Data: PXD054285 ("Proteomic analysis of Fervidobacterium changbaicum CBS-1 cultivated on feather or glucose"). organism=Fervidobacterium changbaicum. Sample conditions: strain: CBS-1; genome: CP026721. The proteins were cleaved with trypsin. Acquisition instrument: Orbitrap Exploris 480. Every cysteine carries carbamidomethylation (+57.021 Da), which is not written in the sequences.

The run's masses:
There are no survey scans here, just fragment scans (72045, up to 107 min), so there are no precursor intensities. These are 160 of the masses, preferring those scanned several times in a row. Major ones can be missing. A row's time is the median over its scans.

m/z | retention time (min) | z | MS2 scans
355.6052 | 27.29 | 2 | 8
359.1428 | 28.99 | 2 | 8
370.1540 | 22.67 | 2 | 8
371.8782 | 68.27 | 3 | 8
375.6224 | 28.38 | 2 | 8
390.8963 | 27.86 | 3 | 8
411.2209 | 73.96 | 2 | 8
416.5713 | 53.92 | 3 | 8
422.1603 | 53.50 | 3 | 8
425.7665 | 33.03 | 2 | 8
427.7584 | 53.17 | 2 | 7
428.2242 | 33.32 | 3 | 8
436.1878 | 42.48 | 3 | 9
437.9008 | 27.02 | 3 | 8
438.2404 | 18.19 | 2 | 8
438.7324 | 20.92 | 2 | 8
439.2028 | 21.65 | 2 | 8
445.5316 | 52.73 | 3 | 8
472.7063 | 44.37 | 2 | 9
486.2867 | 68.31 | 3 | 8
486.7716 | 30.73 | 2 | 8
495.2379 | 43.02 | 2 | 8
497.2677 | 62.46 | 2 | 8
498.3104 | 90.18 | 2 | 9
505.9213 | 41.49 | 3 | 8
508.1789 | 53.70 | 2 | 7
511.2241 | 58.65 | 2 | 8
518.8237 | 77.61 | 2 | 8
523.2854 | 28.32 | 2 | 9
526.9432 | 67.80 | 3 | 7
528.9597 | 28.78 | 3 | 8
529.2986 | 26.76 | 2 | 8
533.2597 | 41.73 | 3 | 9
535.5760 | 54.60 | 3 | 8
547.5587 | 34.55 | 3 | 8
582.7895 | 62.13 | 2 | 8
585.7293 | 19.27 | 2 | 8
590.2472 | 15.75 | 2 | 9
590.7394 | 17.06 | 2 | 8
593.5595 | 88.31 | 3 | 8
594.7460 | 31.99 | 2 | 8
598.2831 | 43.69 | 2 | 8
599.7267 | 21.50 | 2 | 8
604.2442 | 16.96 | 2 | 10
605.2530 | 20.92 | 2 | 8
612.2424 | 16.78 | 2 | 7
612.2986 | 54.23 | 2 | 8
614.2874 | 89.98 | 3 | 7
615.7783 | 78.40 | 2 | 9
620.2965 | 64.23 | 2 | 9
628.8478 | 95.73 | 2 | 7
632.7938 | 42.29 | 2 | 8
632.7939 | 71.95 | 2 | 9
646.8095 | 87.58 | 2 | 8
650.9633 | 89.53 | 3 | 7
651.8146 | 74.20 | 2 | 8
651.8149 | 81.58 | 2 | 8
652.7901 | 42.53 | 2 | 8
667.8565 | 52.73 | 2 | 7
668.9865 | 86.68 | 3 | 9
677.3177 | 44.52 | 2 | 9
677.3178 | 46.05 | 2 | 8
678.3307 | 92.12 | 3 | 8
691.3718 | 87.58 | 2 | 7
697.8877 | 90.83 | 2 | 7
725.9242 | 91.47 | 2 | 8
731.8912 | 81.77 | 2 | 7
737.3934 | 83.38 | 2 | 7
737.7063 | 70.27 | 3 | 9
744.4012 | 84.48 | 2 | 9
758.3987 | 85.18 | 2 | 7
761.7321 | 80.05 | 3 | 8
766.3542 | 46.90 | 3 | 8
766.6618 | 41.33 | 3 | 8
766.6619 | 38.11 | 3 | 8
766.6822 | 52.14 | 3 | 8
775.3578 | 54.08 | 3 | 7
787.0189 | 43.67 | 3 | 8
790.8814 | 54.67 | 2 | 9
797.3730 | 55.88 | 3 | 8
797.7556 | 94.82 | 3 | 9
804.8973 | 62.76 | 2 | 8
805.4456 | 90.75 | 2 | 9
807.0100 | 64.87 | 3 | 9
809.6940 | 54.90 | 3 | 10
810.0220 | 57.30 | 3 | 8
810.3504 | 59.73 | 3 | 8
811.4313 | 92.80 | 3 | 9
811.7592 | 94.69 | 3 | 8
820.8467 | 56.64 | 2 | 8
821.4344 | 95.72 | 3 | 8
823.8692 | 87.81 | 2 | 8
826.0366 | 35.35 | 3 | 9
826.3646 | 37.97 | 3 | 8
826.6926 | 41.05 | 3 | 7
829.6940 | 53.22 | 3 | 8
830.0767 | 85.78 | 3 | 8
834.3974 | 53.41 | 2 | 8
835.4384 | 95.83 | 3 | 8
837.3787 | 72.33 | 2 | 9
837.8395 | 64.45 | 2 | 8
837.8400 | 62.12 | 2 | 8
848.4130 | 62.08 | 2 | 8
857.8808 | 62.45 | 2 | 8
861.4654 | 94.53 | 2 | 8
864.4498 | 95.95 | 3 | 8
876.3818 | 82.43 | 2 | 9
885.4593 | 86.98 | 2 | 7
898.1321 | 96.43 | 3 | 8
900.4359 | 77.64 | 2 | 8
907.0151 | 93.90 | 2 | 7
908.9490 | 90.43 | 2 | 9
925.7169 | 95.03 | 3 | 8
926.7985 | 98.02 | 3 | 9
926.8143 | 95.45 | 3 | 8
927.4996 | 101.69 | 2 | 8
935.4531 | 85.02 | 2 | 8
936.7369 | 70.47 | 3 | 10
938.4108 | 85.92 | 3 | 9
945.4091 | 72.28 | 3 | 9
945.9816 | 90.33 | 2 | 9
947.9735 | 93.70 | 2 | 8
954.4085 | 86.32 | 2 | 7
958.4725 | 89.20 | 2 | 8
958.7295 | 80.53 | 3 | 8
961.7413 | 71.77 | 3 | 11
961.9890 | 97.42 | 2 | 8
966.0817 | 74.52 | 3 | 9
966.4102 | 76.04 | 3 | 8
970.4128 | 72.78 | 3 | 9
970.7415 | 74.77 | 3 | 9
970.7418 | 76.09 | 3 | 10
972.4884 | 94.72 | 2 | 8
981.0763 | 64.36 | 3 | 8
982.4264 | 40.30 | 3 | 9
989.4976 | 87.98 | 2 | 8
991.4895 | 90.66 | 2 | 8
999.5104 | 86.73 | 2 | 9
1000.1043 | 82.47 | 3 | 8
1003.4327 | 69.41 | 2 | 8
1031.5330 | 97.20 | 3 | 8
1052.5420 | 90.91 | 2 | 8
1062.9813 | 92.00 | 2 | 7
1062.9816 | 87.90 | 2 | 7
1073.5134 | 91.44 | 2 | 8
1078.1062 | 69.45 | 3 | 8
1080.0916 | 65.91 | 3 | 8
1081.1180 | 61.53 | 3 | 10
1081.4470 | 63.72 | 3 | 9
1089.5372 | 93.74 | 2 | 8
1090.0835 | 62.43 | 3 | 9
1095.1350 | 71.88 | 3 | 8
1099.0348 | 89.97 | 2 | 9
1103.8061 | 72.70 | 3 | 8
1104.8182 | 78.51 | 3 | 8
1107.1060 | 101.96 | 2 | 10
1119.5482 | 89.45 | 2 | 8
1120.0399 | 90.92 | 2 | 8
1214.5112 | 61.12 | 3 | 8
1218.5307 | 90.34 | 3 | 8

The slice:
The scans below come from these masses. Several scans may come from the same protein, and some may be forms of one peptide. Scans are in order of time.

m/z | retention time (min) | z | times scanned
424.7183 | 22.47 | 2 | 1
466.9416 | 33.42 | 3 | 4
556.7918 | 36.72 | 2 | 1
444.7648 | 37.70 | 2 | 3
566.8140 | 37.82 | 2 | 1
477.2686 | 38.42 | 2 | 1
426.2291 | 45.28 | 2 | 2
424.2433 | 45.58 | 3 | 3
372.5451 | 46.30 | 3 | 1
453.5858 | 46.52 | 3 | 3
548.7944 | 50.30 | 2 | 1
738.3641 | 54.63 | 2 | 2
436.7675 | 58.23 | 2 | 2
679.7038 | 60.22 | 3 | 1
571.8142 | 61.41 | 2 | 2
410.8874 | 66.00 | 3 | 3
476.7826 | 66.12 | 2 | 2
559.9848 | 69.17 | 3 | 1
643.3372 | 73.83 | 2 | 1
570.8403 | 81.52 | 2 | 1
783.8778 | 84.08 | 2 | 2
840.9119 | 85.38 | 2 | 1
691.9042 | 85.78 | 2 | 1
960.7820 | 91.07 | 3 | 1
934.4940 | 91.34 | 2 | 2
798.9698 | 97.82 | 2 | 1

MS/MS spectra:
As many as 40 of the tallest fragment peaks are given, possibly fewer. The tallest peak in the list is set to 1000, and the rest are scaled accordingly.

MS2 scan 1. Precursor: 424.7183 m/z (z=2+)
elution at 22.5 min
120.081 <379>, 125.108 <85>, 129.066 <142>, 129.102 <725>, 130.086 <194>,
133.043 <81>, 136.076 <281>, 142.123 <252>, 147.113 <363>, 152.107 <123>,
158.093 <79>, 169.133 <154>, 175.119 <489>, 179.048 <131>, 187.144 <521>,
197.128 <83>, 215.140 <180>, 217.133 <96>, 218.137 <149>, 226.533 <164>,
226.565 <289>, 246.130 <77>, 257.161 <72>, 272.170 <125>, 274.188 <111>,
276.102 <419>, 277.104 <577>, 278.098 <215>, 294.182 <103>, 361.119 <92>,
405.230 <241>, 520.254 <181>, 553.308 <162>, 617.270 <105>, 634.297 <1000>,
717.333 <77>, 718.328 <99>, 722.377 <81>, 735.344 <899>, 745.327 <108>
Proposed peptides: {"LTNDMVR": "99%"}
From: IMP cyclohydrolase (CBS1_04930, A0ABX5QRN1)
Marked peaks:
| m/z | ion |
|---|---|
| 158.09 | y1-NH3 |
| 175.12 | y1 |
| 187.14 | a2 |
| 197.13 | b2-H2O |
| 215.14 | b2 |
| 257.16 | y2-NH3 |
| 274.19 | y2 |
| 361.12 | internal NDM |
| 405.23 | y3 |
| 520.25 | y4 |
| 617.27 | y5-NH3 |
| 634.30 | y5 |
| 717.33 | y6-H2O |
| 718.33 | y6-NH3 |
| 735.34 | y6 |

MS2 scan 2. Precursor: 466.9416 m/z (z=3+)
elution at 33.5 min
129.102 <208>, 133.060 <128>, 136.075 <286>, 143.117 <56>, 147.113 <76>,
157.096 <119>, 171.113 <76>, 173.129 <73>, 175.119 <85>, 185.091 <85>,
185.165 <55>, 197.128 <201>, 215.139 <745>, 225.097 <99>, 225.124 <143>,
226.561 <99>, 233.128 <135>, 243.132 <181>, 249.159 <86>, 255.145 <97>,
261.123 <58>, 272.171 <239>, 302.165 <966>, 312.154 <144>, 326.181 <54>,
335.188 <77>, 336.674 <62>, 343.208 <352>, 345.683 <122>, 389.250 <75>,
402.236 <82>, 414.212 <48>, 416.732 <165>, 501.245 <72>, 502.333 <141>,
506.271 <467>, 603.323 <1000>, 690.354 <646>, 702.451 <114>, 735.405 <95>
Proposed peptides: {"YIHSPVSIINKK": "90%"}
From: M42 family peptidase (CBS1_04250, A0ABX5QRI4)
Marked peaks:
| m/z | ion |
|---|---|
| 129.10 | y1-H2O |
| 136.08 | Imm-Y |
| 147.11 | y1 |
| 249.16 | a2 |
| 389.25 | y3 |
| 414.21 | b3 |
| 501.25 | b4 |
| 502.33 | y4 |
| 702.45 | y6 |

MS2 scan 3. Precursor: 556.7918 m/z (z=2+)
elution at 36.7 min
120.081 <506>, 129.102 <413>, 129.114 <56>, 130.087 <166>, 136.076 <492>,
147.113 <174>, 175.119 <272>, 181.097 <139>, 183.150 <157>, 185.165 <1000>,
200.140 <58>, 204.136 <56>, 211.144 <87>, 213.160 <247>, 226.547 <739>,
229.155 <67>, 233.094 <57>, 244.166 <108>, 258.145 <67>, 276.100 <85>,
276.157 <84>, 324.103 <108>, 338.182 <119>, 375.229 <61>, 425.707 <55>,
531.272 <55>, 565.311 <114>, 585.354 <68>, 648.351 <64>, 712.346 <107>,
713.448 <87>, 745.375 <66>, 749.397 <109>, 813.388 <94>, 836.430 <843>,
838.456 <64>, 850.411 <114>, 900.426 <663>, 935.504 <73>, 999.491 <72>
Proposed peptides: {"LVSTM(+15.99)NIYR": "99%"}
From: IMP cyclohydrolase (CBS1_04930, A0ABX5QRN1)
Marked peaks:
| m/z | ion |
|---|---|
| 129.11 | Imm-R |
| 136.08 | Imm-Y |
| 175.12 | y1 |
| 185.17 | a2 |
| 213.16 | b2 |
| 338.18 | y2 |
| 565.31 | y4 |
| 648.35 | y5-CH4SO |
| 712.35 | y5 |
| 749.40 | y6-CH4SO |
| 813.39 | y6 |
| 836.43 | y7-CH4SO |
| 900.43 | y7 |
| 999.49 | y8 |

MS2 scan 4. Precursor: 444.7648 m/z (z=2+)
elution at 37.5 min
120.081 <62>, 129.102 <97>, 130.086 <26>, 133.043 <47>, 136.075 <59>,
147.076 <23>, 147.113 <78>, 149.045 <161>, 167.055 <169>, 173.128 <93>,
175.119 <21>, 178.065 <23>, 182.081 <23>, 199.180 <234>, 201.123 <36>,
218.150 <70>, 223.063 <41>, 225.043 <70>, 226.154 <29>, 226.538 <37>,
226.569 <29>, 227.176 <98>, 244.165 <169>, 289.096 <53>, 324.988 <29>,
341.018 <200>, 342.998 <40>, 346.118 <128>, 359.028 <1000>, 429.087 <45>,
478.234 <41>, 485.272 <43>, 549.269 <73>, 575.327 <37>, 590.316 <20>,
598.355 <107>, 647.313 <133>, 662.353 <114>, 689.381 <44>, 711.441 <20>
Proposed peptides: {"LLLASM(+15.99)PK": "99%"}
From: IMP cyclohydrolase (CBS1_04930, A0ABX5QRN1)
Marked peaks:
| m/z | ion |
|---|---|
| 129.10 | y1-H2O |
| 130.09 | y1-NH3 |
| 147.11 | y1 |
| 199.18 | a2 |
| 226.15 | y2-H2O |
| 227.18 | b2 |
| 244.17 | y2 |
| 478.23 | y4 |
| 485.27 | y5-CH4SO |
| 549.27 | y5 |
| 598.36 | y6-CH4SO |
| 662.35 | y6 |
| 711.44 | y7-CH4SO |

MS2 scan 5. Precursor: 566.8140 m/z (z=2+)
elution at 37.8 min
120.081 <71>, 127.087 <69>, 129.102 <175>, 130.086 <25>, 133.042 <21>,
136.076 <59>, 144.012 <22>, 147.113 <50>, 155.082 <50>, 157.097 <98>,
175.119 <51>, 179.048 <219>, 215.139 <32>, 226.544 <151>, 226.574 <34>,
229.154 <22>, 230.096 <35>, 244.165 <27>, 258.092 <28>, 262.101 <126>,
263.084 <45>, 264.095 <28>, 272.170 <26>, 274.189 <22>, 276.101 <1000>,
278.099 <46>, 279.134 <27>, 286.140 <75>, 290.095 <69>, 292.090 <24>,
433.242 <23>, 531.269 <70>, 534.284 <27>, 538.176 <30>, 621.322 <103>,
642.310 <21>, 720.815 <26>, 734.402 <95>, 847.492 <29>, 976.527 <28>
Proposed peptides: {"GVEIISTGGTAK": "99%"}
From: IMP cyclohydrolase (CBS1_04930, A0ABX5QRN1)
Marked peaks:
| m/z | ion |
|---|---|
| 129.10 | a2 |
| 130.09 | y1-NH3 |
| 147.11 | y1 |
| 157.10 | b2 |
| 286.14 | b3 |
| 433.24 | y5 |
| 534.28 | y6 |
| 621.32 | y7 |
| 734.40 | y8 |
| 847.49 | y9 |
| 976.53 | y10 |

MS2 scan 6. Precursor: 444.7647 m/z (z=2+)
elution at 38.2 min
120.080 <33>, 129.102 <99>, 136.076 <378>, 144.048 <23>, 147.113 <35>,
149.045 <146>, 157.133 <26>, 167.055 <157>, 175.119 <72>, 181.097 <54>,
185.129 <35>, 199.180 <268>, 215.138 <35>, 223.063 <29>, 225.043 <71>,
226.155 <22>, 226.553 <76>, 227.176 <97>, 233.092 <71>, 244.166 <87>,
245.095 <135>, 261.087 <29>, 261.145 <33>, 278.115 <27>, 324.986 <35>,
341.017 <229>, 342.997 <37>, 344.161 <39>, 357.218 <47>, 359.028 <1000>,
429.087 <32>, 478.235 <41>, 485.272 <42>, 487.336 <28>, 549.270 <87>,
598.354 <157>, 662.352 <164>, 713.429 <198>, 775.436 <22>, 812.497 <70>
Same precursor as scan 4. The peaks in common include that scan's b2, y1, y2, y4, y5 and y6.
Proposed peptides: {"LLLASM(+15.99)PK": "99%"}
From: IMP cyclohydrolase (CBS1_04930, A0ABX5QRN1)
Marked peaks:
| m/z | ion |
|---|---|
| 129.10 | y1-H2O |
| 147.11 | y1 |
| 199.18 | a2 |
| 226.16 | y2-H2O |
| 227.18 | b2 |
| 244.17 | y2 |
| 478.24 | y4 |
| 485.27 | y5-CH4SO |
| 549.27 | y5 |
| 598.35 | y6-CH4SO |
| 662.35 | y6 |
| 775.44 | y7 |

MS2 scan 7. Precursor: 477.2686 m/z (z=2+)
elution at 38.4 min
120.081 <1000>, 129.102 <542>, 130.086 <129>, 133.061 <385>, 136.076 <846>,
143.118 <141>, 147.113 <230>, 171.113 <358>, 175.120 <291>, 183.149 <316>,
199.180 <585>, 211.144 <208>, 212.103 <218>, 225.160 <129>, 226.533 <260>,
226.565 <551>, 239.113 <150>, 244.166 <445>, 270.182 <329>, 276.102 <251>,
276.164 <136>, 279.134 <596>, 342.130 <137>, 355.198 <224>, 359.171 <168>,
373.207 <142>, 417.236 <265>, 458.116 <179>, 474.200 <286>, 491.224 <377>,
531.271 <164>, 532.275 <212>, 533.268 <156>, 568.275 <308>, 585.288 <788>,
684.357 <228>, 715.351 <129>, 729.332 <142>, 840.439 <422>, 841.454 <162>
Proposed peptides: {"IGVVPDEPK": "99%"}
From: ABC transporter ATP-binding protein (CBS1_02035, A0ABX5QV32)
Marked peaks:
| m/z | ion |
|---|---|
| 129.10 | y1-H2O |
| 130.09 | y1-NH3 |
| 143.12 | a2 |
| 147.11 | y1 |
| 171.11 | b2 |
| 244.17 | y2 |
| 270.18 | b3 |
| 342.13 | internal PDE |
| 355.20 | y3-H2O |
| 373.21 | y3 |
| 585.29 | y5 |
| 684.36 | y6 |
| 840.44 | y8 |

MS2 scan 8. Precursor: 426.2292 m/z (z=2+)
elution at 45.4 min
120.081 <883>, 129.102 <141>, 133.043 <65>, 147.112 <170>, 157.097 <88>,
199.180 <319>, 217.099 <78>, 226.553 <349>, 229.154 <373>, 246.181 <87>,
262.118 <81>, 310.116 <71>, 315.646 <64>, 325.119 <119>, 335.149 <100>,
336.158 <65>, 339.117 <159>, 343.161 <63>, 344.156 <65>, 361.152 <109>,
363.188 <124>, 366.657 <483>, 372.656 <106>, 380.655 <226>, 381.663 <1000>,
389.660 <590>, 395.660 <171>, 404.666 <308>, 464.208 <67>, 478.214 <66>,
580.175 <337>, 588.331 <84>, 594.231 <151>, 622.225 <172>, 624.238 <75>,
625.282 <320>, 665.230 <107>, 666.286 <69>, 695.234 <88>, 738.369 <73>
Proposed peptides: {"LIFDSEK": "99%"}
From: IMP cyclohydrolase (CBS1_04930, A0ABX5QRN1)
Marked peaks:
| m/z | ion |
|---|---|
| 120.08 | Imm-F |
| 129.10 | y1-H2O |
| 147.11 | y1 |
| 199.18 | a2 |
| 363.19 | y3 |
| 478.21 | y4 |
| 625.28 | y5 |
| 738.37 | y6 |

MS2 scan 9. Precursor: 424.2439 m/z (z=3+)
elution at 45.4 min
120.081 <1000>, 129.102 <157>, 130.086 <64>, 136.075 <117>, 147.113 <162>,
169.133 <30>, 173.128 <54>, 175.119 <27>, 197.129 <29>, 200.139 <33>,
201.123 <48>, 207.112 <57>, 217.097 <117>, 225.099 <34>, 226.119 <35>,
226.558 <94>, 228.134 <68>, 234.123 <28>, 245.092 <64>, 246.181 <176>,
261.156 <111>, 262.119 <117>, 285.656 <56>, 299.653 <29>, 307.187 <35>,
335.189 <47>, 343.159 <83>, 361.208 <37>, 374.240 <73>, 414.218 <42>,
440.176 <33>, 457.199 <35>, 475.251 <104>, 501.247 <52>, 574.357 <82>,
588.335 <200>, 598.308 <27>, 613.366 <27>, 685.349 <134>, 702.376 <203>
Relative to scan 2, this peptide measures about 128.09 Da lighter. The peaks in common include that scan's b3, b4 and y1. Moved by the same mass: that scan's y3 to 261.16 (y2 here), y4 to 374.24 (y3 here), y6 to 574.36 (y5 here).
Proposed peptides: {"YIHSPVSIINK": "99%"}
From: M42 family peptidase (CBS1_04250, A0ABX5QRI4)
Marked peaks:
| m/z | ion |
|---|---|
| 129.10 | y1-H2O |
| 130.09 | y1-NH3 |
| 136.08 | Imm-Y |
| 147.11 | y1 |
| 261.16 | y2 |
| 299.65 | b5++ |
| 374.24 | y3 |
| 414.22 | b3 |
| 501.25 | b4 |
| 574.36 | y5 |

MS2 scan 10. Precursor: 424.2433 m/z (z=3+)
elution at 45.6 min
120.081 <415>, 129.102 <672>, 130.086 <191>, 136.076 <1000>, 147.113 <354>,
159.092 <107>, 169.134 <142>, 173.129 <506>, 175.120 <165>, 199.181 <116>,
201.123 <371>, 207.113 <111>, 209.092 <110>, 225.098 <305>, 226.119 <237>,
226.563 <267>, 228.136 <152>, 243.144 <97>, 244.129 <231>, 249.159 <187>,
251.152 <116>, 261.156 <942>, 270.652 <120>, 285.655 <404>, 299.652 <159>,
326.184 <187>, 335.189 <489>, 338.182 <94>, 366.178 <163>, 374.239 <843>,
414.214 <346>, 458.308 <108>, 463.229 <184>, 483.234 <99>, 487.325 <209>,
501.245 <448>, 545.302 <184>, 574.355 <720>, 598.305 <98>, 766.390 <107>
The same precursor as scan 9 and at about the same time. Shared peaks include that scan's b3, b4, b5++, y1, y2, y3 and y5.
Proposed peptides: {"YIHSPVSIINK": "99%"}
From: M42 family peptidase (CBS1_04250, A0ABX5QRI4)
Marked peaks:
| m/z | ion |
|---|---|
| 129.10 | y1-H2O |
| 130.09 | y1-NH3 |
| 136.08 | Imm-Y |
| 147.11 | y1 |
| 173.13 | internal SI-CO |
| 201.12 | internal SI |
| 225.10 | internal HS |
| 228.14 | internal IN |
| 243.14 | y2-H2O |
| 244.13 | y2-NH3 |
| 249.16 | a2 |
| 251.15 | internal IH |
| 261.16 | y2 |
| 299.65 | b5++ |
| 338.18 | internal IHS |
| 374.24 | y3 |
| 414.21 | b3 |
| 483.23 | b4-H2O |
| 487.33 | y4 |
| 501.25 | b4 |
| 574.36 | y5 |
| 766.39 | b7-H2O |

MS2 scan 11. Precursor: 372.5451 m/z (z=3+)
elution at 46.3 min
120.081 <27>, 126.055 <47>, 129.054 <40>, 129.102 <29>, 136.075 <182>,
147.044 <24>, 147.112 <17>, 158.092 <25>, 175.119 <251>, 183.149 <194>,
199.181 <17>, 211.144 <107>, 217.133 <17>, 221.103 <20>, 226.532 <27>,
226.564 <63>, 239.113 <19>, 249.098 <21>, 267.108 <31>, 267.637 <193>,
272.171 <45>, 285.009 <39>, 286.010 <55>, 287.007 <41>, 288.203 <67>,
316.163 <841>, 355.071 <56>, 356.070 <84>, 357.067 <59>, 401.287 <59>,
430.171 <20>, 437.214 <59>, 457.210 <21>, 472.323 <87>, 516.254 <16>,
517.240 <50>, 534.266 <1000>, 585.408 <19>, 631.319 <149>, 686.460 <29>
Proposed peptides: {"YEHTLALLR": "99%"}
From: M42 family peptidase (CBS1_04250, A0ABX5QRI4)
Marked peaks:
| m/z | ion |
|---|---|
| 136.08 | Imm-Y |
| 158.09 | y1-NH3 |
| 175.12 | y1 |
| 288.20 | y2 |
| 401.29 | y3 |
| 430.17 | b3 |
| 472.32 | y4 |
| 585.41 | y5 |
| 686.46 | y6 |

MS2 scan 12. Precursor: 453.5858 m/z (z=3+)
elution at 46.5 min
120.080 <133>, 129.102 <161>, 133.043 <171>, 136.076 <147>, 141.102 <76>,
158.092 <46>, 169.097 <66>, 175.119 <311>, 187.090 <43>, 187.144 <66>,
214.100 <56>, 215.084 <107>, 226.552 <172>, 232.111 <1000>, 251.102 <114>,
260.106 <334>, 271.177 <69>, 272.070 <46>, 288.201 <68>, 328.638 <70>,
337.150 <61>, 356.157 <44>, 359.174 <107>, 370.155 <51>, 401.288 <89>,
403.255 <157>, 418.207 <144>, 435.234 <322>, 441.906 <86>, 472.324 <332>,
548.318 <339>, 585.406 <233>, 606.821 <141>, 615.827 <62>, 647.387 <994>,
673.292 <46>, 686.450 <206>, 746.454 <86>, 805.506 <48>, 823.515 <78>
Against scan 11, this peptide measures about 243.12 Da heavier. Recurring here: that scan's y1, y2, y3, y4, y5 and y6. Moved by the same mass: that scan's b3 to 673.29 (b5 here).
Proposed peptides: {"KDYEHTLALLR": "99%"}
From: M42 family peptidase (CBS1_04250, A0ABX5QRI4)
Marked peaks:
| m/z | ion |
|---|---|
| 136.08 | Imm-Y |
| 158.09 | y1-NH3 |
| 175.12 | y1 |
| 260.11 | b4-NH3++ |
| 271.18 | y2-NH3 |
| 288.20 | y2 |
| 328.64 | b5-NH3++ |
| 337.15 | b5++ |
| 401.29 | y3 |
| 403.26 | y7-H2O++ |
| 472.32 | y4 |
| 585.41 | y5 |
| 606.82 | y10-H2O++ |
| 615.83 | y10++ |
| 673.29 | b5 |
| 686.45 | y6 |
| 805.51 | y7-H2O |
| 823.52 | y7 |
Likely co-fragmented peptide: CVVLPYR (2+, m/z 453.75): b3 359.17, y3 435.23, y4 548.32, y5 647.39, y6 746.45

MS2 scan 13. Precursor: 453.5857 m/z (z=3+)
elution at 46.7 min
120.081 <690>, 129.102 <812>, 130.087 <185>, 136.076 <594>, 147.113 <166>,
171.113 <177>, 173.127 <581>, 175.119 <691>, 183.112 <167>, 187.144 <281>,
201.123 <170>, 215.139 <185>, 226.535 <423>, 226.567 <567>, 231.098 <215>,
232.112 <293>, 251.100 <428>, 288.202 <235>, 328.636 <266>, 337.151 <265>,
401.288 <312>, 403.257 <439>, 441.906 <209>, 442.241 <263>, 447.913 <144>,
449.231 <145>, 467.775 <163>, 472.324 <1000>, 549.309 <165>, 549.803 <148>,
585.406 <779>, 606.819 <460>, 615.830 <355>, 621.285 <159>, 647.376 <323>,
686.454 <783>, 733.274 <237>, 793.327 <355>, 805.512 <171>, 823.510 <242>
The same precursor as scan 12 and at about the same time. Shared peaks include that scan's y1, y2, y3, y4, y5, y6, y7 and y10++.
Proposed peptides: {"KDYEHTLALLR": "99%"}
From: M42 family peptidase (CBS1_04250, A0ABX5QRI4)
Marked peaks:
| m/z | ion |
|---|---|
| 136.08 | Imm-Y |
| 175.12 | y1 |
| 187.14 | internal TL-CO |
| 215.14 | internal TL |
| 288.20 | y2 |
| 328.64 | b5-NH3++ |
| 337.15 | b5++ |
| 401.29 | y3 |
| 403.26 | y7-H2O++ |
| 447.91 | precursor-NH3+++ |
| 467.78 | y8-H2O++ |
| 472.32 | y4 |
| 549.31 | y9-H2O++ |
| 549.80 | y9-NH3++ |
| 585.41 | y5 |
| 606.82 | y10-H2O++ |
| 615.83 | y10++ |
| 686.45 | y6 |
| 805.51 | y7-H2O |
| 823.51 | y7 |

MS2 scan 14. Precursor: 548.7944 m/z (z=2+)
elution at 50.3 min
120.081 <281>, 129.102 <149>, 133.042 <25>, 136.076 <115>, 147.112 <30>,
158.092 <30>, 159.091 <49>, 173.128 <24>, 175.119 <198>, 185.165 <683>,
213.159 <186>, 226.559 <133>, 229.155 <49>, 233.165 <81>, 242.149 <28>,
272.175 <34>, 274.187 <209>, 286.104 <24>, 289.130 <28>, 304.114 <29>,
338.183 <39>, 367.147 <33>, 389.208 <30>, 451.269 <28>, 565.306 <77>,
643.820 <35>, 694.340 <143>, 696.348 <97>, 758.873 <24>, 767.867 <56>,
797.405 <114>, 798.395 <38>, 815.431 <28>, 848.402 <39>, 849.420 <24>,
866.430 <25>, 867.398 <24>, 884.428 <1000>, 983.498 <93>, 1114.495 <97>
Against scan 3, the neutral mass is about 15.99 Da lighter. Shared peaks include that scan's b2, y1, y2 and y4. Shifted by that mass: that scan's y5 to 696.35, y6 to 797.41, y7 to 884.43, y8 to 983.50.
Proposed peptides: {"LVSTMNIYR": "99%"}
From: IMP cyclohydrolase (CBS1_04930, A0ABX5QRN1)
Marked peaks:
| m/z | ion |
|---|---|
| 136.08 | Imm-Y |
| 158.09 | y1-NH3 |
| 175.12 | y1 |
| 185.17 | a2 |
| 213.16 | b2 |
| 338.18 | y2 |
| 451.27 | y3 |
| 565.31 | y4 |
| 696.35 | y5 |
| 797.41 | y6 |
| 867.40 | y7-NH3 |
| 884.43 | y7 |
| 983.50 | y8 |

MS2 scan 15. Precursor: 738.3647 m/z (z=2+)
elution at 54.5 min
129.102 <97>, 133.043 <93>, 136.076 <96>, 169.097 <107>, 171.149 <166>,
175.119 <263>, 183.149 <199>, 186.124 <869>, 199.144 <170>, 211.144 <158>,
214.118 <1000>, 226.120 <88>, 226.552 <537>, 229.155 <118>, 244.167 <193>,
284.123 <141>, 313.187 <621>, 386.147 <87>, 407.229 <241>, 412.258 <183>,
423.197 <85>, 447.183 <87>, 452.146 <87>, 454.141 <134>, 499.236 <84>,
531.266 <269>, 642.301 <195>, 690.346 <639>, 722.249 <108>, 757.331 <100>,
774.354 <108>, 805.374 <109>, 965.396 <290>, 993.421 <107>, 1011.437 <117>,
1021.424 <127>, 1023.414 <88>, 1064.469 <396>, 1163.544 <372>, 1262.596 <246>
Proposed peptides: {"NVVVVCDPADYPK": "99%"}
From: IMP cyclohydrolase (CBS1_04930, A0ABX5QRN1)
Marked peaks:
| m/z | ion |
|---|---|
| 129.10 | y1-H2O |
| 133.04 | Imm-C(cam) |
| 136.08 | Imm-Y |
| 169.10 | internal PA |
| 171.15 | internal VV-CO |
| 186.12 | a2 |
| 199.14 | internal VV |
| 214.12 | b2 |
| 244.17 | y2 |
| 284.12 | internal DPA |
| 313.19 | b3 |
| 407.23 | y3 |
| 412.26 | b4 |
| 690.35 | y6 |
| 805.37 | y7 |
| 965.40 | y8 |
| 1064.47 | y9 |
| 1163.54 | y10 |
| 1262.60 | y11 |

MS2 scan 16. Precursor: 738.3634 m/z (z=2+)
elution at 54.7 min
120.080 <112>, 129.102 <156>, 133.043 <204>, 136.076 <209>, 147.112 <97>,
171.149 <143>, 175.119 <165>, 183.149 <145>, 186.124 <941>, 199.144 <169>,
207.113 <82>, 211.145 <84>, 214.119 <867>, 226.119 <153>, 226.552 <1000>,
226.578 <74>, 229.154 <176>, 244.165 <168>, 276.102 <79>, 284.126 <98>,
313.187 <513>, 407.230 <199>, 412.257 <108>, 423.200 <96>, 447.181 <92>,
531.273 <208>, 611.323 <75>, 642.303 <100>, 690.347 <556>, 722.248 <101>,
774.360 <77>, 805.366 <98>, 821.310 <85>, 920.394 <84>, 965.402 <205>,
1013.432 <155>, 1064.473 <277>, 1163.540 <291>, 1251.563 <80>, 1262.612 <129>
Same precursor as scan 15 and at about the same time. Recurring here: scan 15's y2, y3, y6, y7, y8, y9, y10 and y11.
Proposed peptides: {"NVVVVCDPADYPK": "99%"}
From: IMP cyclohydrolase (CBS1_04930, A0ABX5QRN1)
Marked peaks:
| m/z | ion |
|---|---|
| 129.10 | y1-H2O |
| 133.04 | Imm-C(cam) |
| 136.08 | Imm-Y |
| 147.11 | y1 |
| 171.15 | internal VV-CO |
| 186.12 | a2 |
| 199.14 | internal VV |
| 214.12 | b2 |
| 244.17 | y2 |
| 284.13 | internal DPA |
| 313.19 | b3 |
| 407.23 | y3 |
| 412.26 | b4 |
| 690.35 | y6 |
| 805.37 | y7 |
| 965.40 | y8 |
| 1064.47 | y9 |
| 1163.54 | y10 |
| 1262.61 | y11 |

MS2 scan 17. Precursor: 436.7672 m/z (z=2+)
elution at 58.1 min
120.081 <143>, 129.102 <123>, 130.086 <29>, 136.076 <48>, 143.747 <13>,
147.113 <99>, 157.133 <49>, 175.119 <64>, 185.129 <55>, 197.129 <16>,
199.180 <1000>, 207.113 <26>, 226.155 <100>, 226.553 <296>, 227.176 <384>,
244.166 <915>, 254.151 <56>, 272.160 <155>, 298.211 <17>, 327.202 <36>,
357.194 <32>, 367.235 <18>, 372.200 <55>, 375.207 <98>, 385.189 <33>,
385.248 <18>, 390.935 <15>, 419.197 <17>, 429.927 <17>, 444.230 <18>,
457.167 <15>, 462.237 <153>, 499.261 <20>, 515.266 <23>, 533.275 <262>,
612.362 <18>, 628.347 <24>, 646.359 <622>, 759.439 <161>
Relative to scan 6, this peptide measures about 16.00 Da lighter. Recurring here: that scan's b2, y1 and y2. Shifted by that mass: scan 6's y4 to 462.24, y5 to 533.28, y6 to 646.36, y7 to 759.44.
Proposed peptides: {"LLLASMPK": "99%"}
From: IMP cyclohydrolase (CBS1_04930, A0ABX5QRN1)
Marked peaks:
| m/z | ion |
|---|---|
| 129.10 | y1-H2O |
| 130.09 | y1-NH3 |
| 147.11 | y1 |
| 157.13 | internal LA-CO |
| 185.13 | internal LA |
| 199.18 | a2 |
| 226.16 | y2-H2O |
| 227.18 | b2 |
| 244.17 | y2 |
| 254.15 | internal LAS-H2O |
| 272.16 | internal LAS |
| 298.21 | internal LLA |
| 357.19 | y3-H2O |
| 375.21 | y3 |
| 444.23 | y4-H2O |
| 462.24 | y4 |
| 515.27 | y5-H2O |
| 533.28 | y5 |
| 628.35 | y6-H2O |
| 646.36 | y6 |
| 759.44 | y7 |

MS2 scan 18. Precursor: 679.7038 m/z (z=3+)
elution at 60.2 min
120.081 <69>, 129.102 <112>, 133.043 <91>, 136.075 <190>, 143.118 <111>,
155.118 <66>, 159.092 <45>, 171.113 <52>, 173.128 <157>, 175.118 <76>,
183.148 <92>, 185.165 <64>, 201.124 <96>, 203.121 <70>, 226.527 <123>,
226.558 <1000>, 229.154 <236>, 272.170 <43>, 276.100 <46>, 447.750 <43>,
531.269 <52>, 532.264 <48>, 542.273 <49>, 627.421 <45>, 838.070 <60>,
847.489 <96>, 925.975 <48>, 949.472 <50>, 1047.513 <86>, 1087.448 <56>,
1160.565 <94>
Proposed peptides: none found

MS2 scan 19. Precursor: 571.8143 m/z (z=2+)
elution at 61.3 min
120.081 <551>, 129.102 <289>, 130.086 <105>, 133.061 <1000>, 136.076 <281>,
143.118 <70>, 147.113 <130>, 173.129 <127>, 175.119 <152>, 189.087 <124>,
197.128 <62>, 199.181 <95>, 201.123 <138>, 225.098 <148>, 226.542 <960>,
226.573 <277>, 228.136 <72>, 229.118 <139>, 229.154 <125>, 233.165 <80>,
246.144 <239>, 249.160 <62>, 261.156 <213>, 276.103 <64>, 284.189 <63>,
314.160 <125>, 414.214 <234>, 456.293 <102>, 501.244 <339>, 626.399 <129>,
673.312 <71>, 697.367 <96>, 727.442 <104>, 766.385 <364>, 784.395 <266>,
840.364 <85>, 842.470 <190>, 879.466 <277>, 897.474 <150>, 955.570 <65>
Compared with scan 10, this peptide measures about 128.09 Da lighter. The peaks in common include scan 10's b3 and b4. Moved by the same mass: scan 10's y2 to 133.06 (y1 here), y3 to 246.14 (y2 here).
Proposed peptides: {"YIHSPVSIIN": "99%"}
From: M42 family peptidase (CBS1_04250, A0ABX5QRI4)
Marked peaks:
| m/z | ion |
|---|---|
| 133.06 | y1 |
| 136.08 | Imm-Y |
| 173.13 | internal SI-CO |
| 197.13 | internal PV |
| 201.12 | internal SI |
| 225.10 | internal HS |
| 228.14 | y2-H2O |
| 229.12 | y2-NH3 |
| 246.14 | y2 |
| 249.16 | a2 |
| 414.21 | b3 |
| 501.24 | b4 |
| 697.37 | b6 |
| 766.39 | b7-H2O |
| 784.40 | b7 |
| 879.47 | b8-H2O |
| 897.47 | b8 |

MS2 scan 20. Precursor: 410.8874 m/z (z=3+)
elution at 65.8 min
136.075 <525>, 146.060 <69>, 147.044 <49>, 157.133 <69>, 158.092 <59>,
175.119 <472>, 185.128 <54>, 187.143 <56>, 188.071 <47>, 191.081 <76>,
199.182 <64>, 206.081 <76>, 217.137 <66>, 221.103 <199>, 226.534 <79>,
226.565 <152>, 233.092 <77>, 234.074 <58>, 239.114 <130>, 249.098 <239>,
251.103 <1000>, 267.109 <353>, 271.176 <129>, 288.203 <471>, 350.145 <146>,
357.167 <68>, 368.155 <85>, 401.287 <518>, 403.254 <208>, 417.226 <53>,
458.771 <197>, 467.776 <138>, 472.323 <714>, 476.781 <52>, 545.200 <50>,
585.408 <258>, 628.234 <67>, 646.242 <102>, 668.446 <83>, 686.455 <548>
Against scan 11, this peptide measures about 115.03 Da heavier. Recurring here: scan 11's y1, y2, y3, y4, y5 and y6. Shifted by that mass: that scan's b3 to 545.20 (b4 here).
Proposed peptides: {"DYEHTLALLR": "99%"}
From: M42 family peptidase (CBS1_04250, A0ABX5QRI4)
Marked peaks:
| m/z | ion |
|---|---|
| 136.08 | Imm-Y |
| 157.13 | internal LA-CO |
| 158.09 | y1-NH3 |
| 175.12 | y1 |
| 185.13 | internal LA |
| 221.10 | internal HT-H2O |
| 239.11 | internal HT |
| 249.10 | internal EH-H2O |
| 251.10 | a2 |
| 267.11 | internal EH |
| 271.18 | y2-NH3 |
| 288.20 | y2 |
| 350.15 | internal EHT-H2O |
| 368.16 | internal EHT |
| 401.29 | y3 |
| 403.25 | y7-H2O++ |
| 467.78 | y8-H2O++ |
| 472.32 | y4 |
| 476.78 | y8++ |
| 545.20 | b4 |
| 585.41 | y5 |
| 628.23 | b5-H2O |
| 646.24 | b5 |
| 668.45 | y6-H2O |
| 686.46 | y6 |

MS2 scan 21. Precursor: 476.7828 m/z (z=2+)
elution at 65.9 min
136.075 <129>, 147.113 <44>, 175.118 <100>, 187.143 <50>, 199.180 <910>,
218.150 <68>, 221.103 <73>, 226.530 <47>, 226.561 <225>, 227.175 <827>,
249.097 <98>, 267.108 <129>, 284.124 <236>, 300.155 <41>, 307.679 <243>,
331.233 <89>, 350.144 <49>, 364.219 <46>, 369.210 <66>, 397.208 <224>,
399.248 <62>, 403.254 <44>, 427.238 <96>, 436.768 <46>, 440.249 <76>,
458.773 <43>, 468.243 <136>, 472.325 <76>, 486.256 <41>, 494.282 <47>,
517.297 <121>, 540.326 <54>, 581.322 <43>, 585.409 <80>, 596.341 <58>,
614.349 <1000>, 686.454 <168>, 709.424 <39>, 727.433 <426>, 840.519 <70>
Relative to scan 11, the neutral mass is about 163.06 Da lighter. Recurring here: that scan's y1, y4, y5 and y6. Shifted by that mass: scan 11's b3 to 267.11 (b2 here).
Proposed peptides: {"EHTLALLR": "85%"}
From: M42 family peptidase (CBS1_04250, A0ABX5QRI4)
Marked peaks:
| m/z | ion |
|---|---|
| 175.12 | y1 |
| 249.10 | b2-H2O |
| 267.11 | b2 |
| 350.14 | b3-H2O |
| 403.25 | y7-H2O++ |
| 472.33 | y4 |
| 585.41 | y5 |
| 686.45 | y6 |

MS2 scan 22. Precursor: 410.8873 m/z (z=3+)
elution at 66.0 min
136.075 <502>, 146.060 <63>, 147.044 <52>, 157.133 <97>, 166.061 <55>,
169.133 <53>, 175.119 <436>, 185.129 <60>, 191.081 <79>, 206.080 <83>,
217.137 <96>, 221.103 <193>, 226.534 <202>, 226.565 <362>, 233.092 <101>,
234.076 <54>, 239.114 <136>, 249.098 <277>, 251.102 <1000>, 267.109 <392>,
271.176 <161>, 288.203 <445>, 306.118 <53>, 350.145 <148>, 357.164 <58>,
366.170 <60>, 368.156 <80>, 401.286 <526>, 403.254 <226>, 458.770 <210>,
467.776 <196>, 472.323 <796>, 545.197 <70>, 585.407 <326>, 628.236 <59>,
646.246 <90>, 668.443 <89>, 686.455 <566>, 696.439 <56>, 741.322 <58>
The same precursor as scan 20 and at about the same time. The peaks in common include scan 20's b4, b5, y1, y2, y3, y4, y5 and y6.
Proposed peptides: {"DYEHTLALLR": "99%"}
From: M42 family peptidase (CBS1_04250, A0ABX5QRI4)
Marked peaks:
| m/z | ion |
|---|---|
| 136.08 | Imm-Y |
| 157.13 | internal LA-CO |
| 175.12 | y1 |
| 185.13 | internal LA |
| 221.10 | internal HT-H2O |
| 239.11 | internal HT |
| 249.10 | internal EH-H2O |
| 251.10 | a2 |
| 267.11 | internal EH |
| 271.18 | y2-NH3 |
| 288.20 | y2 |
| 350.15 | internal EHT-H2O |
| 368.16 | internal EHT |
| 401.29 | y3 |
| 403.25 | y7-H2O++ |
| 467.78 | y8-H2O++ |
| 472.32 | y4 |
| 545.20 | b4 |
| 585.41 | y5 |
| 628.24 | b5-H2O |
| 646.25 | b5 |
| 668.44 | y6-H2O |
| 686.46 | y6 |
| 741.32 | b6-H2O |

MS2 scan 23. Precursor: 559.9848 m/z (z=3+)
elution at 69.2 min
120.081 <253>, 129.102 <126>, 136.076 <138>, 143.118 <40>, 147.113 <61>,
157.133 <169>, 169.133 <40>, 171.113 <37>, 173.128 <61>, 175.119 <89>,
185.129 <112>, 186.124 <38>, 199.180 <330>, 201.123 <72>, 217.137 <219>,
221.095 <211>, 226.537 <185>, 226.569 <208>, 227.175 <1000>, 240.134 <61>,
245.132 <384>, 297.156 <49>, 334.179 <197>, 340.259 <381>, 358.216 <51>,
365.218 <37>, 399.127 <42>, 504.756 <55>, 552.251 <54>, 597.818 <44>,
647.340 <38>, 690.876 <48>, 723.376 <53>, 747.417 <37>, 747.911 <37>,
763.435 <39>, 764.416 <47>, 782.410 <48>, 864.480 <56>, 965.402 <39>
Proposed peptides: {"ALISVSDKTGIVEFAK": "90%"}
From: IMP cyclohydrolase (CBS1_04930, A0ABX5QRN1)
Marked peaks:
| m/z | ion |
|---|---|
| 120.08 | Imm-F |
| 129.10 | y1-H2O |
| 147.11 | y1 |
| 157.13 | a2 |
| 185.13 | b2 |
| 201.12 | y2-NH3 |
| 365.22 | y3 |
| 597.82 | y11++ |
| 690.88 | y13++ |
| 747.42 | y14++ |
| 763.44 | y7 |
| 864.48 | y8 |

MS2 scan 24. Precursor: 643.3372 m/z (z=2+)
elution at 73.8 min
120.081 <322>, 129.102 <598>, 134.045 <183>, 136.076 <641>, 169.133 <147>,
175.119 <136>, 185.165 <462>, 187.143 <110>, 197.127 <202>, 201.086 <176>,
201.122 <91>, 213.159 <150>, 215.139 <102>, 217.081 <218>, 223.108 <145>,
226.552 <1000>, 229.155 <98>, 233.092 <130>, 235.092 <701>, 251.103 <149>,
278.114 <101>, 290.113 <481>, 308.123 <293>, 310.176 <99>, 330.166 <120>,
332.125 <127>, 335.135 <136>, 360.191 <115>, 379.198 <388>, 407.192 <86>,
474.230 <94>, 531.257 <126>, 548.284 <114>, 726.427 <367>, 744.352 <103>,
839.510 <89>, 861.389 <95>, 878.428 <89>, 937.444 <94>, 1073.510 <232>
Proposed peptides: {"VLSELFASEKY": "30%"}
From: IMP cyclohydrolase (CBS1_04930, A0ABX5QRN1), if the peptide is right
Marked peaks:
| m/z | ion |
|---|---|
| 120.08 | Imm-F |
| 136.08 | Imm-Y |
| 185.17 | a2 |
| 213.16 | b2 |
| 310.18 | y2 |
| 330.17 | internal LSE |
| 744.35 | y6 |
| 1073.51 | y9 |

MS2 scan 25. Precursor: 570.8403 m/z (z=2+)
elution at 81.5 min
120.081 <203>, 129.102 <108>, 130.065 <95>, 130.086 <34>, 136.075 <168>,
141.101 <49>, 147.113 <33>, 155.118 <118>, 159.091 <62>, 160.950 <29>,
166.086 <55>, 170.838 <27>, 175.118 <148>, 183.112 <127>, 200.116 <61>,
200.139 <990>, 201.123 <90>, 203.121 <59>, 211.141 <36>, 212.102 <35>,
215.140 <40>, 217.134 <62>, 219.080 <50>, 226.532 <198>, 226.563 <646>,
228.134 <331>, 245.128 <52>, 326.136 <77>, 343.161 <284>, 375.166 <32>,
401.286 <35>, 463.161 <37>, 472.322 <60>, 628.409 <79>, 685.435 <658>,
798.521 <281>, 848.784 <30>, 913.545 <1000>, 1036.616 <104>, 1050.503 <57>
Proposed peptides: {"NIDIGGVALLR": "99%"}
From: IMP cyclohydrolase (CBS1_04930, A0ABX5QRN1)
Marked peaks:
| m/z | ion |
|---|---|
| 175.12 | y1 |
| 200.14 | a2 |
| 228.13 | b2 |
| 326.14 | b3-NH3 |
| 343.16 | b3 |
| 401.29 | y3 |
| 472.32 | y4 |
| 628.41 | y6 |
| 685.44 | y7 |
| 798.52 | y8 |
| 913.55 | y9 |

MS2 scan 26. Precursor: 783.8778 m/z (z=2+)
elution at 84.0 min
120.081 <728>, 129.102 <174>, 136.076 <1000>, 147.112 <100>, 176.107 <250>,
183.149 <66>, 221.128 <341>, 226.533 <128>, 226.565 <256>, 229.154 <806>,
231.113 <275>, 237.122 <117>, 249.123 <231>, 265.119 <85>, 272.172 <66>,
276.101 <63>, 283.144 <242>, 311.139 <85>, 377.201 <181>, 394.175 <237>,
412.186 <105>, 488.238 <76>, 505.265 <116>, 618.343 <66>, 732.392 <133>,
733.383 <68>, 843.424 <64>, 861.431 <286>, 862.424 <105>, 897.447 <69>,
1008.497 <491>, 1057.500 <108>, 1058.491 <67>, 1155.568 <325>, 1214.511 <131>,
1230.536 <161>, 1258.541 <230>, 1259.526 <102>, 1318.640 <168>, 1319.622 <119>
Proposed peptides: {"FTYFFENLQTEK": "99%"}
From: IMP cyclohydrolase (CBS1_04930, A0ABX5QRN1)
Marked peaks:
| m/z | ion |
|---|---|
| 120.08 | Imm-F |
| 129.10 | y1-H2O |
| 136.08 | Imm-Y |
| 147.11 | y1 |
| 221.13 | a2 |
| 231.11 | b2-H2O |
| 237.12 | internal TY-CO |
| 249.12 | b2 |
| 265.12 | internal TY |
| 283.14 | internal YF-CO |
| 311.14 | internal YF |
| 377.20 | y3 |
| 394.18 | b3-H2O |
| 412.19 | b3 |
| 488.24 | y4-NH3 |
| 505.27 | y4 |
| 618.34 | y5 |
| 732.39 | y6 |
| 843.42 | y7-H2O |
| 861.43 | y7 |
| 1008.50 | y8 |
| 1155.57 | y9 |
| 1318.64 | y10 |

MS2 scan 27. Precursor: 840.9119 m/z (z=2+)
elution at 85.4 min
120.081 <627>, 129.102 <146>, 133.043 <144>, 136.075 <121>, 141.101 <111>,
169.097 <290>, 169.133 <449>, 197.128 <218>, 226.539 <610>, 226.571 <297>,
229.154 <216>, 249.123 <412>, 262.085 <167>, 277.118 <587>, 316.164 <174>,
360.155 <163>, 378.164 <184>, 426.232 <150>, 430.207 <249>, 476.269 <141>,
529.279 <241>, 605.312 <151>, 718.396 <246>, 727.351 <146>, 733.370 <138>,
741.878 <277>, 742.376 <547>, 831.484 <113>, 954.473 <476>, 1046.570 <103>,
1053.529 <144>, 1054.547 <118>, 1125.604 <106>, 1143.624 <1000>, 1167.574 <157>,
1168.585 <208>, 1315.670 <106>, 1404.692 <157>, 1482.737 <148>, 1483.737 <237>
Proposed peptides: {"FETCPTNIIESLEK": "99%"}
From: IMP cyclohydrolase (CBS1_04930, A0ABX5QRN1)
Marked peaks:
| m/z | ion |
|---|---|
| 120.08 | Imm-F |
| 129.10 | y1-H2O |
| 133.04 | Imm-C(cam) |
| 249.12 | a2 |
| 277.12 | b2 |
| 360.16 | b3-H2O |
| 378.16 | b3 |
| 426.23 | internal PTNI |
| 476.27 | y4 |
| 605.31 | y5 |
| 718.40 | y6 |
| 831.48 | y7 |
| 1046.57 | y9 |
| 1125.60 | y10-H2O |
| 1143.62 | y10 |
| 1404.69 | y12 |

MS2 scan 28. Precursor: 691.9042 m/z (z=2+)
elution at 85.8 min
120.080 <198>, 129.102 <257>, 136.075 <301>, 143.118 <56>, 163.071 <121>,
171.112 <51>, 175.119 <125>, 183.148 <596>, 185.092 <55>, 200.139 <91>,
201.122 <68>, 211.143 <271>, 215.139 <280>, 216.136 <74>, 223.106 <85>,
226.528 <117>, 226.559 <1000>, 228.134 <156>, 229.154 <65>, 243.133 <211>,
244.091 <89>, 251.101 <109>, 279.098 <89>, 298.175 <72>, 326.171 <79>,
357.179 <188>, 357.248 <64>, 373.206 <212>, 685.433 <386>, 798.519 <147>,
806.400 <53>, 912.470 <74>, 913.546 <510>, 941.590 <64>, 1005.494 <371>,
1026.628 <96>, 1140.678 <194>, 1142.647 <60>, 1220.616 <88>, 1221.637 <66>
Relative to scan 25, this peptide measures about 242.13 Da heavier. Recurring here: that scan's y1, y7, y8 and y9.
Proposed peptides: {"IENIDIGGVALLR": "99%"}
From: IMP cyclohydrolase (CBS1_04930, A0ABX5QRN1)
Marked peaks:
| m/z | ion |
|---|---|
| 175.12 | y1 |
| 215.14 | a2 |
| 228.13 | internal IGG |
| 243.13 | b2 |
| 357.18 | b3 |
| 685.43 | y7 |
| 798.52 | y8 |
| 913.55 | y9 |
| 1026.63 | y10 |
| 1140.68 | y11 |

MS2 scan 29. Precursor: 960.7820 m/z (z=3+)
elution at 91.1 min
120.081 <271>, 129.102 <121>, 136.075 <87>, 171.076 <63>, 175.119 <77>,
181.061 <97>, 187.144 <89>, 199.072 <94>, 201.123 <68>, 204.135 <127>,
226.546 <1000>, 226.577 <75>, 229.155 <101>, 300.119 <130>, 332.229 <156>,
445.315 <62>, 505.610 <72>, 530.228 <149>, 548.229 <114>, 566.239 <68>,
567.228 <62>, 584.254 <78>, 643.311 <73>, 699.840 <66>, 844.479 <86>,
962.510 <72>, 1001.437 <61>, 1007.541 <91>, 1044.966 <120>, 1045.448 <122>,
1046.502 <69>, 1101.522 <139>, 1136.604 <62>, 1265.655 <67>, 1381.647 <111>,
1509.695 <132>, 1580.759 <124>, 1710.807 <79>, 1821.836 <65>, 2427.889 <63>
Proposed peptides: {"ESTFTIISYEEAEDEEYAQEALKGK": "99%"}
From: IMP cyclohydrolase (CBS1_04930, A0ABX5QRN1)
Marked peaks:
| m/z | ion |
|---|---|
| 120.08 | Imm-F |
| 129.10 | y1-H2O |
| 136.08 | Imm-Y |
| 199.07 | b2-H2O |
| 201.12 | internal IS |
| 204.14 | y2 |
| 300.12 | b3-H2O |
| 332.23 | y3 |
| 445.32 | y4 |
| 548.23 | b5-H2O |
| 566.24 | b5 |
| 844.48 | y8 |
| 1001.44 | y17++ |
| 1007.54 | y9 |
| 1044.97 | y18++ |
| 1101.52 | y19++ |
| 1136.60 | y10 |
| 1265.66 | y11 |
| 1509.70 | y13 |
| 1580.76 | y14 |
| 1821.84 | y16-NH3 |

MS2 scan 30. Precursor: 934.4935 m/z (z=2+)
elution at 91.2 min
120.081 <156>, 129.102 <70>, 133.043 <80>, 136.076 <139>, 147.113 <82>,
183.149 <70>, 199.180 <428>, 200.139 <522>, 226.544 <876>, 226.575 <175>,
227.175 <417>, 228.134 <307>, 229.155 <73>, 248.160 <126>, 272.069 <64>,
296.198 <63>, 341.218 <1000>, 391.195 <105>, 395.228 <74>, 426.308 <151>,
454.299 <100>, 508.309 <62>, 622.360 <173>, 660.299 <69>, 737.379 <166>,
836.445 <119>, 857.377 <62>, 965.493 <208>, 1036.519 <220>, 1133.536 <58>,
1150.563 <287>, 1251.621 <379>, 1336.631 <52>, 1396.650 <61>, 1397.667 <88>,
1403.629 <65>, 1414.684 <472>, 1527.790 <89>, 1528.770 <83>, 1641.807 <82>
Proposed peptides: {"LINIYTNAEVDNLFTK": "99%"}
From: IMP cyclohydrolase (CBS1_04930, A0ABX5QRN1)
Marked peaks:
| m/z | ion |
|---|---|
| 120.08 | Imm-F |
| 129.10 | y1-H2O |
| 136.08 | Imm-Y |
| 147.11 | y1 |
| 199.18 | a2 |
| 200.14 | internal IN-CO |
| 227.18 | b2 |
| 228.13 | internal IN |
| 248.16 | y2 |
| 341.22 | b3 |
| 391.20 | internal NIY |
| 395.23 | y3 |
| 426.31 | a4 |
| 454.30 | b4 |
| 508.31 | y4 |
| 622.36 | y5 |
| 737.38 | y6 |
| 836.45 | y7 |
| 965.49 | y8 |
| 1036.52 | y9 |
| 1133.54 | y10-NH3 |
| 1150.56 | y10 |
| 1251.62 | y11 |
| 1397.67 | y12-NH3 |
| 1414.68 | y12 |
| 1641.81 | y14 |

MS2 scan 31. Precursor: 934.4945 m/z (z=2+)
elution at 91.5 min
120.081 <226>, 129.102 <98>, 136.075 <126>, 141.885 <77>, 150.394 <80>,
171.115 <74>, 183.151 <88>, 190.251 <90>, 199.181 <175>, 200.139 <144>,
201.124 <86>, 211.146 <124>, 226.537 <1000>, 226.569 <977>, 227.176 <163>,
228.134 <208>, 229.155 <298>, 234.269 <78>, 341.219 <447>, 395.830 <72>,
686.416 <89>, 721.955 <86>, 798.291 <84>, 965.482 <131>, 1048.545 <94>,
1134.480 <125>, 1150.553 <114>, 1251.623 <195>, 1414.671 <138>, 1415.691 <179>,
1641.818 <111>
The same precursor as scan 30 and at about the same time. Recurring here: scan 30's b2, b3, y8, y11, y12 and y14.
Proposed peptides: {"LINIYTNAEVDNLFTK": "90%"}
From: IMP cyclohydrolase (CBS1_04930, A0ABX5QRN1)
Marked peaks:
| m/z | ion |
|---|---|
| 120.08 | Imm-F |
| 129.10 | y1-H2O |
| 136.08 | Imm-Y |
| 199.18 | a2 |
| 227.18 | b2 |
| 341.22 | b3 |
| 965.48 | y8 |
| 1251.62 | y11 |
| 1414.67 | y12 |
| 1641.82 | y14 |

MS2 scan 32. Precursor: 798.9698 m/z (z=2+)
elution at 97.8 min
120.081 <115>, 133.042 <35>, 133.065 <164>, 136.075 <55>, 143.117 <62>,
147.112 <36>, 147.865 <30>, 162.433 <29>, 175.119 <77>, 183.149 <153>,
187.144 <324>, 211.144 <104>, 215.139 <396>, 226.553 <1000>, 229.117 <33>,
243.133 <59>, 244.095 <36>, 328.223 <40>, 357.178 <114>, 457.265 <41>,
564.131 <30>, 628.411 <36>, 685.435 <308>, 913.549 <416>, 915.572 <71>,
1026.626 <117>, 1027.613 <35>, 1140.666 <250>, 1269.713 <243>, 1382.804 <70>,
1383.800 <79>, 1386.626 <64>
Compared with scan 28, this peptide measures about 214.13 Da heavier. The peaks in common include scan 28's y1, y7, y9, y10 and y11. Shifted by that mass: that scan's b2 to 457.27 (b4 here).
Proposed peptides: {"TLIENIDIGGVALLR": "99%"}
From: IMP cyclohydrolase (CBS1_04930, A0ABX5QRN1)
Marked peaks:
| m/z | ion |
|---|---|
| 175.12 | y1 |
| 187.14 | a2 |
| 215.14 | b2 |
| 229.12 | internal ID |
| 243.13 | internal IE |
| 244.10 | internal EN |
| 328.22 | b3 |
| 357.18 | internal IEN |
| 457.27 | b4 |
| 628.41 | y6 |
| 685.44 | y7 |
| 913.55 | y9 |
| 1026.63 | y10 |
| 1140.67 | y11 |
| 1269.71 | y12 |
| 1382.80 | y13 |
| 1383.80 | y13 isotope |

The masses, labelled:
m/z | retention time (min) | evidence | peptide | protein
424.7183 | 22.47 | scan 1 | LTNDMVR | IMP cyclohydrolase (A0ABX5QRN1)
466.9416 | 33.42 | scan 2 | YIHSPVSIINKK | M42 family peptidase (A0ABX5QRI4)
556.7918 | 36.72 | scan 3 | LVSTM(+15.99)NIYR | IMP cyclohydrolase (A0ABX5QRN1)
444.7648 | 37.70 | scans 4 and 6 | LLLASM(+15.99)PK | IMP cyclohydrolase (A0ABX5QRN1)
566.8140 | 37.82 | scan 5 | GVEIISTGGTAK | IMP cyclohydrolase (A0ABX5QRN1)
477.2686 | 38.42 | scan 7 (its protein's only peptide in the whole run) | IGVVPDEPK | ABC transporter ATP-binding protein (A0ABX5QV32) (rests on one peptide)
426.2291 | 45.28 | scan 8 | LIFDSEK | IMP cyclohydrolase (A0ABX5QRN1)
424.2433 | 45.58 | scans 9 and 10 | YIHSPVSIINK | M42 family peptidase (A0ABX5QRI4)
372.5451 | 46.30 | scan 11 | YEHTLALLR | M42 family peptidase (A0ABX5QRI4)
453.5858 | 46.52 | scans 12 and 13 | KDYEHTLALLR | M42 family peptidase (A0ABX5QRI4)
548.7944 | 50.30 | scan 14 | LVSTMNIYR | IMP cyclohydrolase (A0ABX5QRN1)
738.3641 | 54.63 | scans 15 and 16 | NVVVVCDPADYPK | IMP cyclohydrolase (A0ABX5QRN1)
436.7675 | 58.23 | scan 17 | LLLASMPK | IMP cyclohydrolase (A0ABX5QRN1)
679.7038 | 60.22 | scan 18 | no label | -
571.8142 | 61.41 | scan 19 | YIHSPVSIIN | M42 family peptidase (A0ABX5QRI4)
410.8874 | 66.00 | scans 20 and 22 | DYEHTLALLR | M42 family peptidase (A0ABX5QRI4)
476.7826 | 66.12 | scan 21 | EHTLALLR | M42 family peptidase (A0ABX5QRI4)
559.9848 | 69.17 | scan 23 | ALISVSDKTGIVEFAK | IMP cyclohydrolase (A0ABX5QRN1)
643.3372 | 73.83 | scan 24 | VLSELFASEKY (only a guess) | IMP cyclohydrolase (A0ABX5QRN1), if the peptide is right
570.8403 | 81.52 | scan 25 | NIDIGGVALLR | IMP cyclohydrolase (A0ABX5QRN1)
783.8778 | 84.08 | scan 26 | FTYFFENLQTEK | IMP cyclohydrolase (A0ABX5QRN1)
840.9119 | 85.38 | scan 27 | FETCPTNIIESLEK | IMP cyclohydrolase (A0ABX5QRN1)
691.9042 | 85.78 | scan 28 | IENIDIGGVALLR | IMP cyclohydrolase (A0ABX5QRN1)
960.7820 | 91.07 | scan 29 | ESTFTIISYEEAEDEEYAQEALKGK | IMP cyclohydrolase (A0ABX5QRN1)
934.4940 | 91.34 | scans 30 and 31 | LINIYTNAEVDNLFTK | IMP cyclohydrolase (A0ABX5QRN1)
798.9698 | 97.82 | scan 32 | TLIENIDIGGVALLR | IMP cyclohydrolase (A0ABX5QRN1)

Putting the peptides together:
- Scans 1, 3, 4, 5, 6, 8, 14, 15, 16, 17, 23, 25, 26, 27, 28, 29, 30, 31 and 32: 14 peptides of IMP cyclohydrolase (CBS1_04930, A0ABX5QRN1). These scans cover residues 6-21, 27-38, 118-132, 140-152, 285-291, 295-319, 324-335, 350-366, 380-400 and 405-420 of its 432 residues. Scan 24 may belong here too.
- Scans 2, 9, 10, 11, 12, 13, 19, 20, 21 and 22: 7 peptides of M42 family peptidase (CBS1_04250, A0ABX5QRI4). These scans cover residues 306-327 of its 335 residues.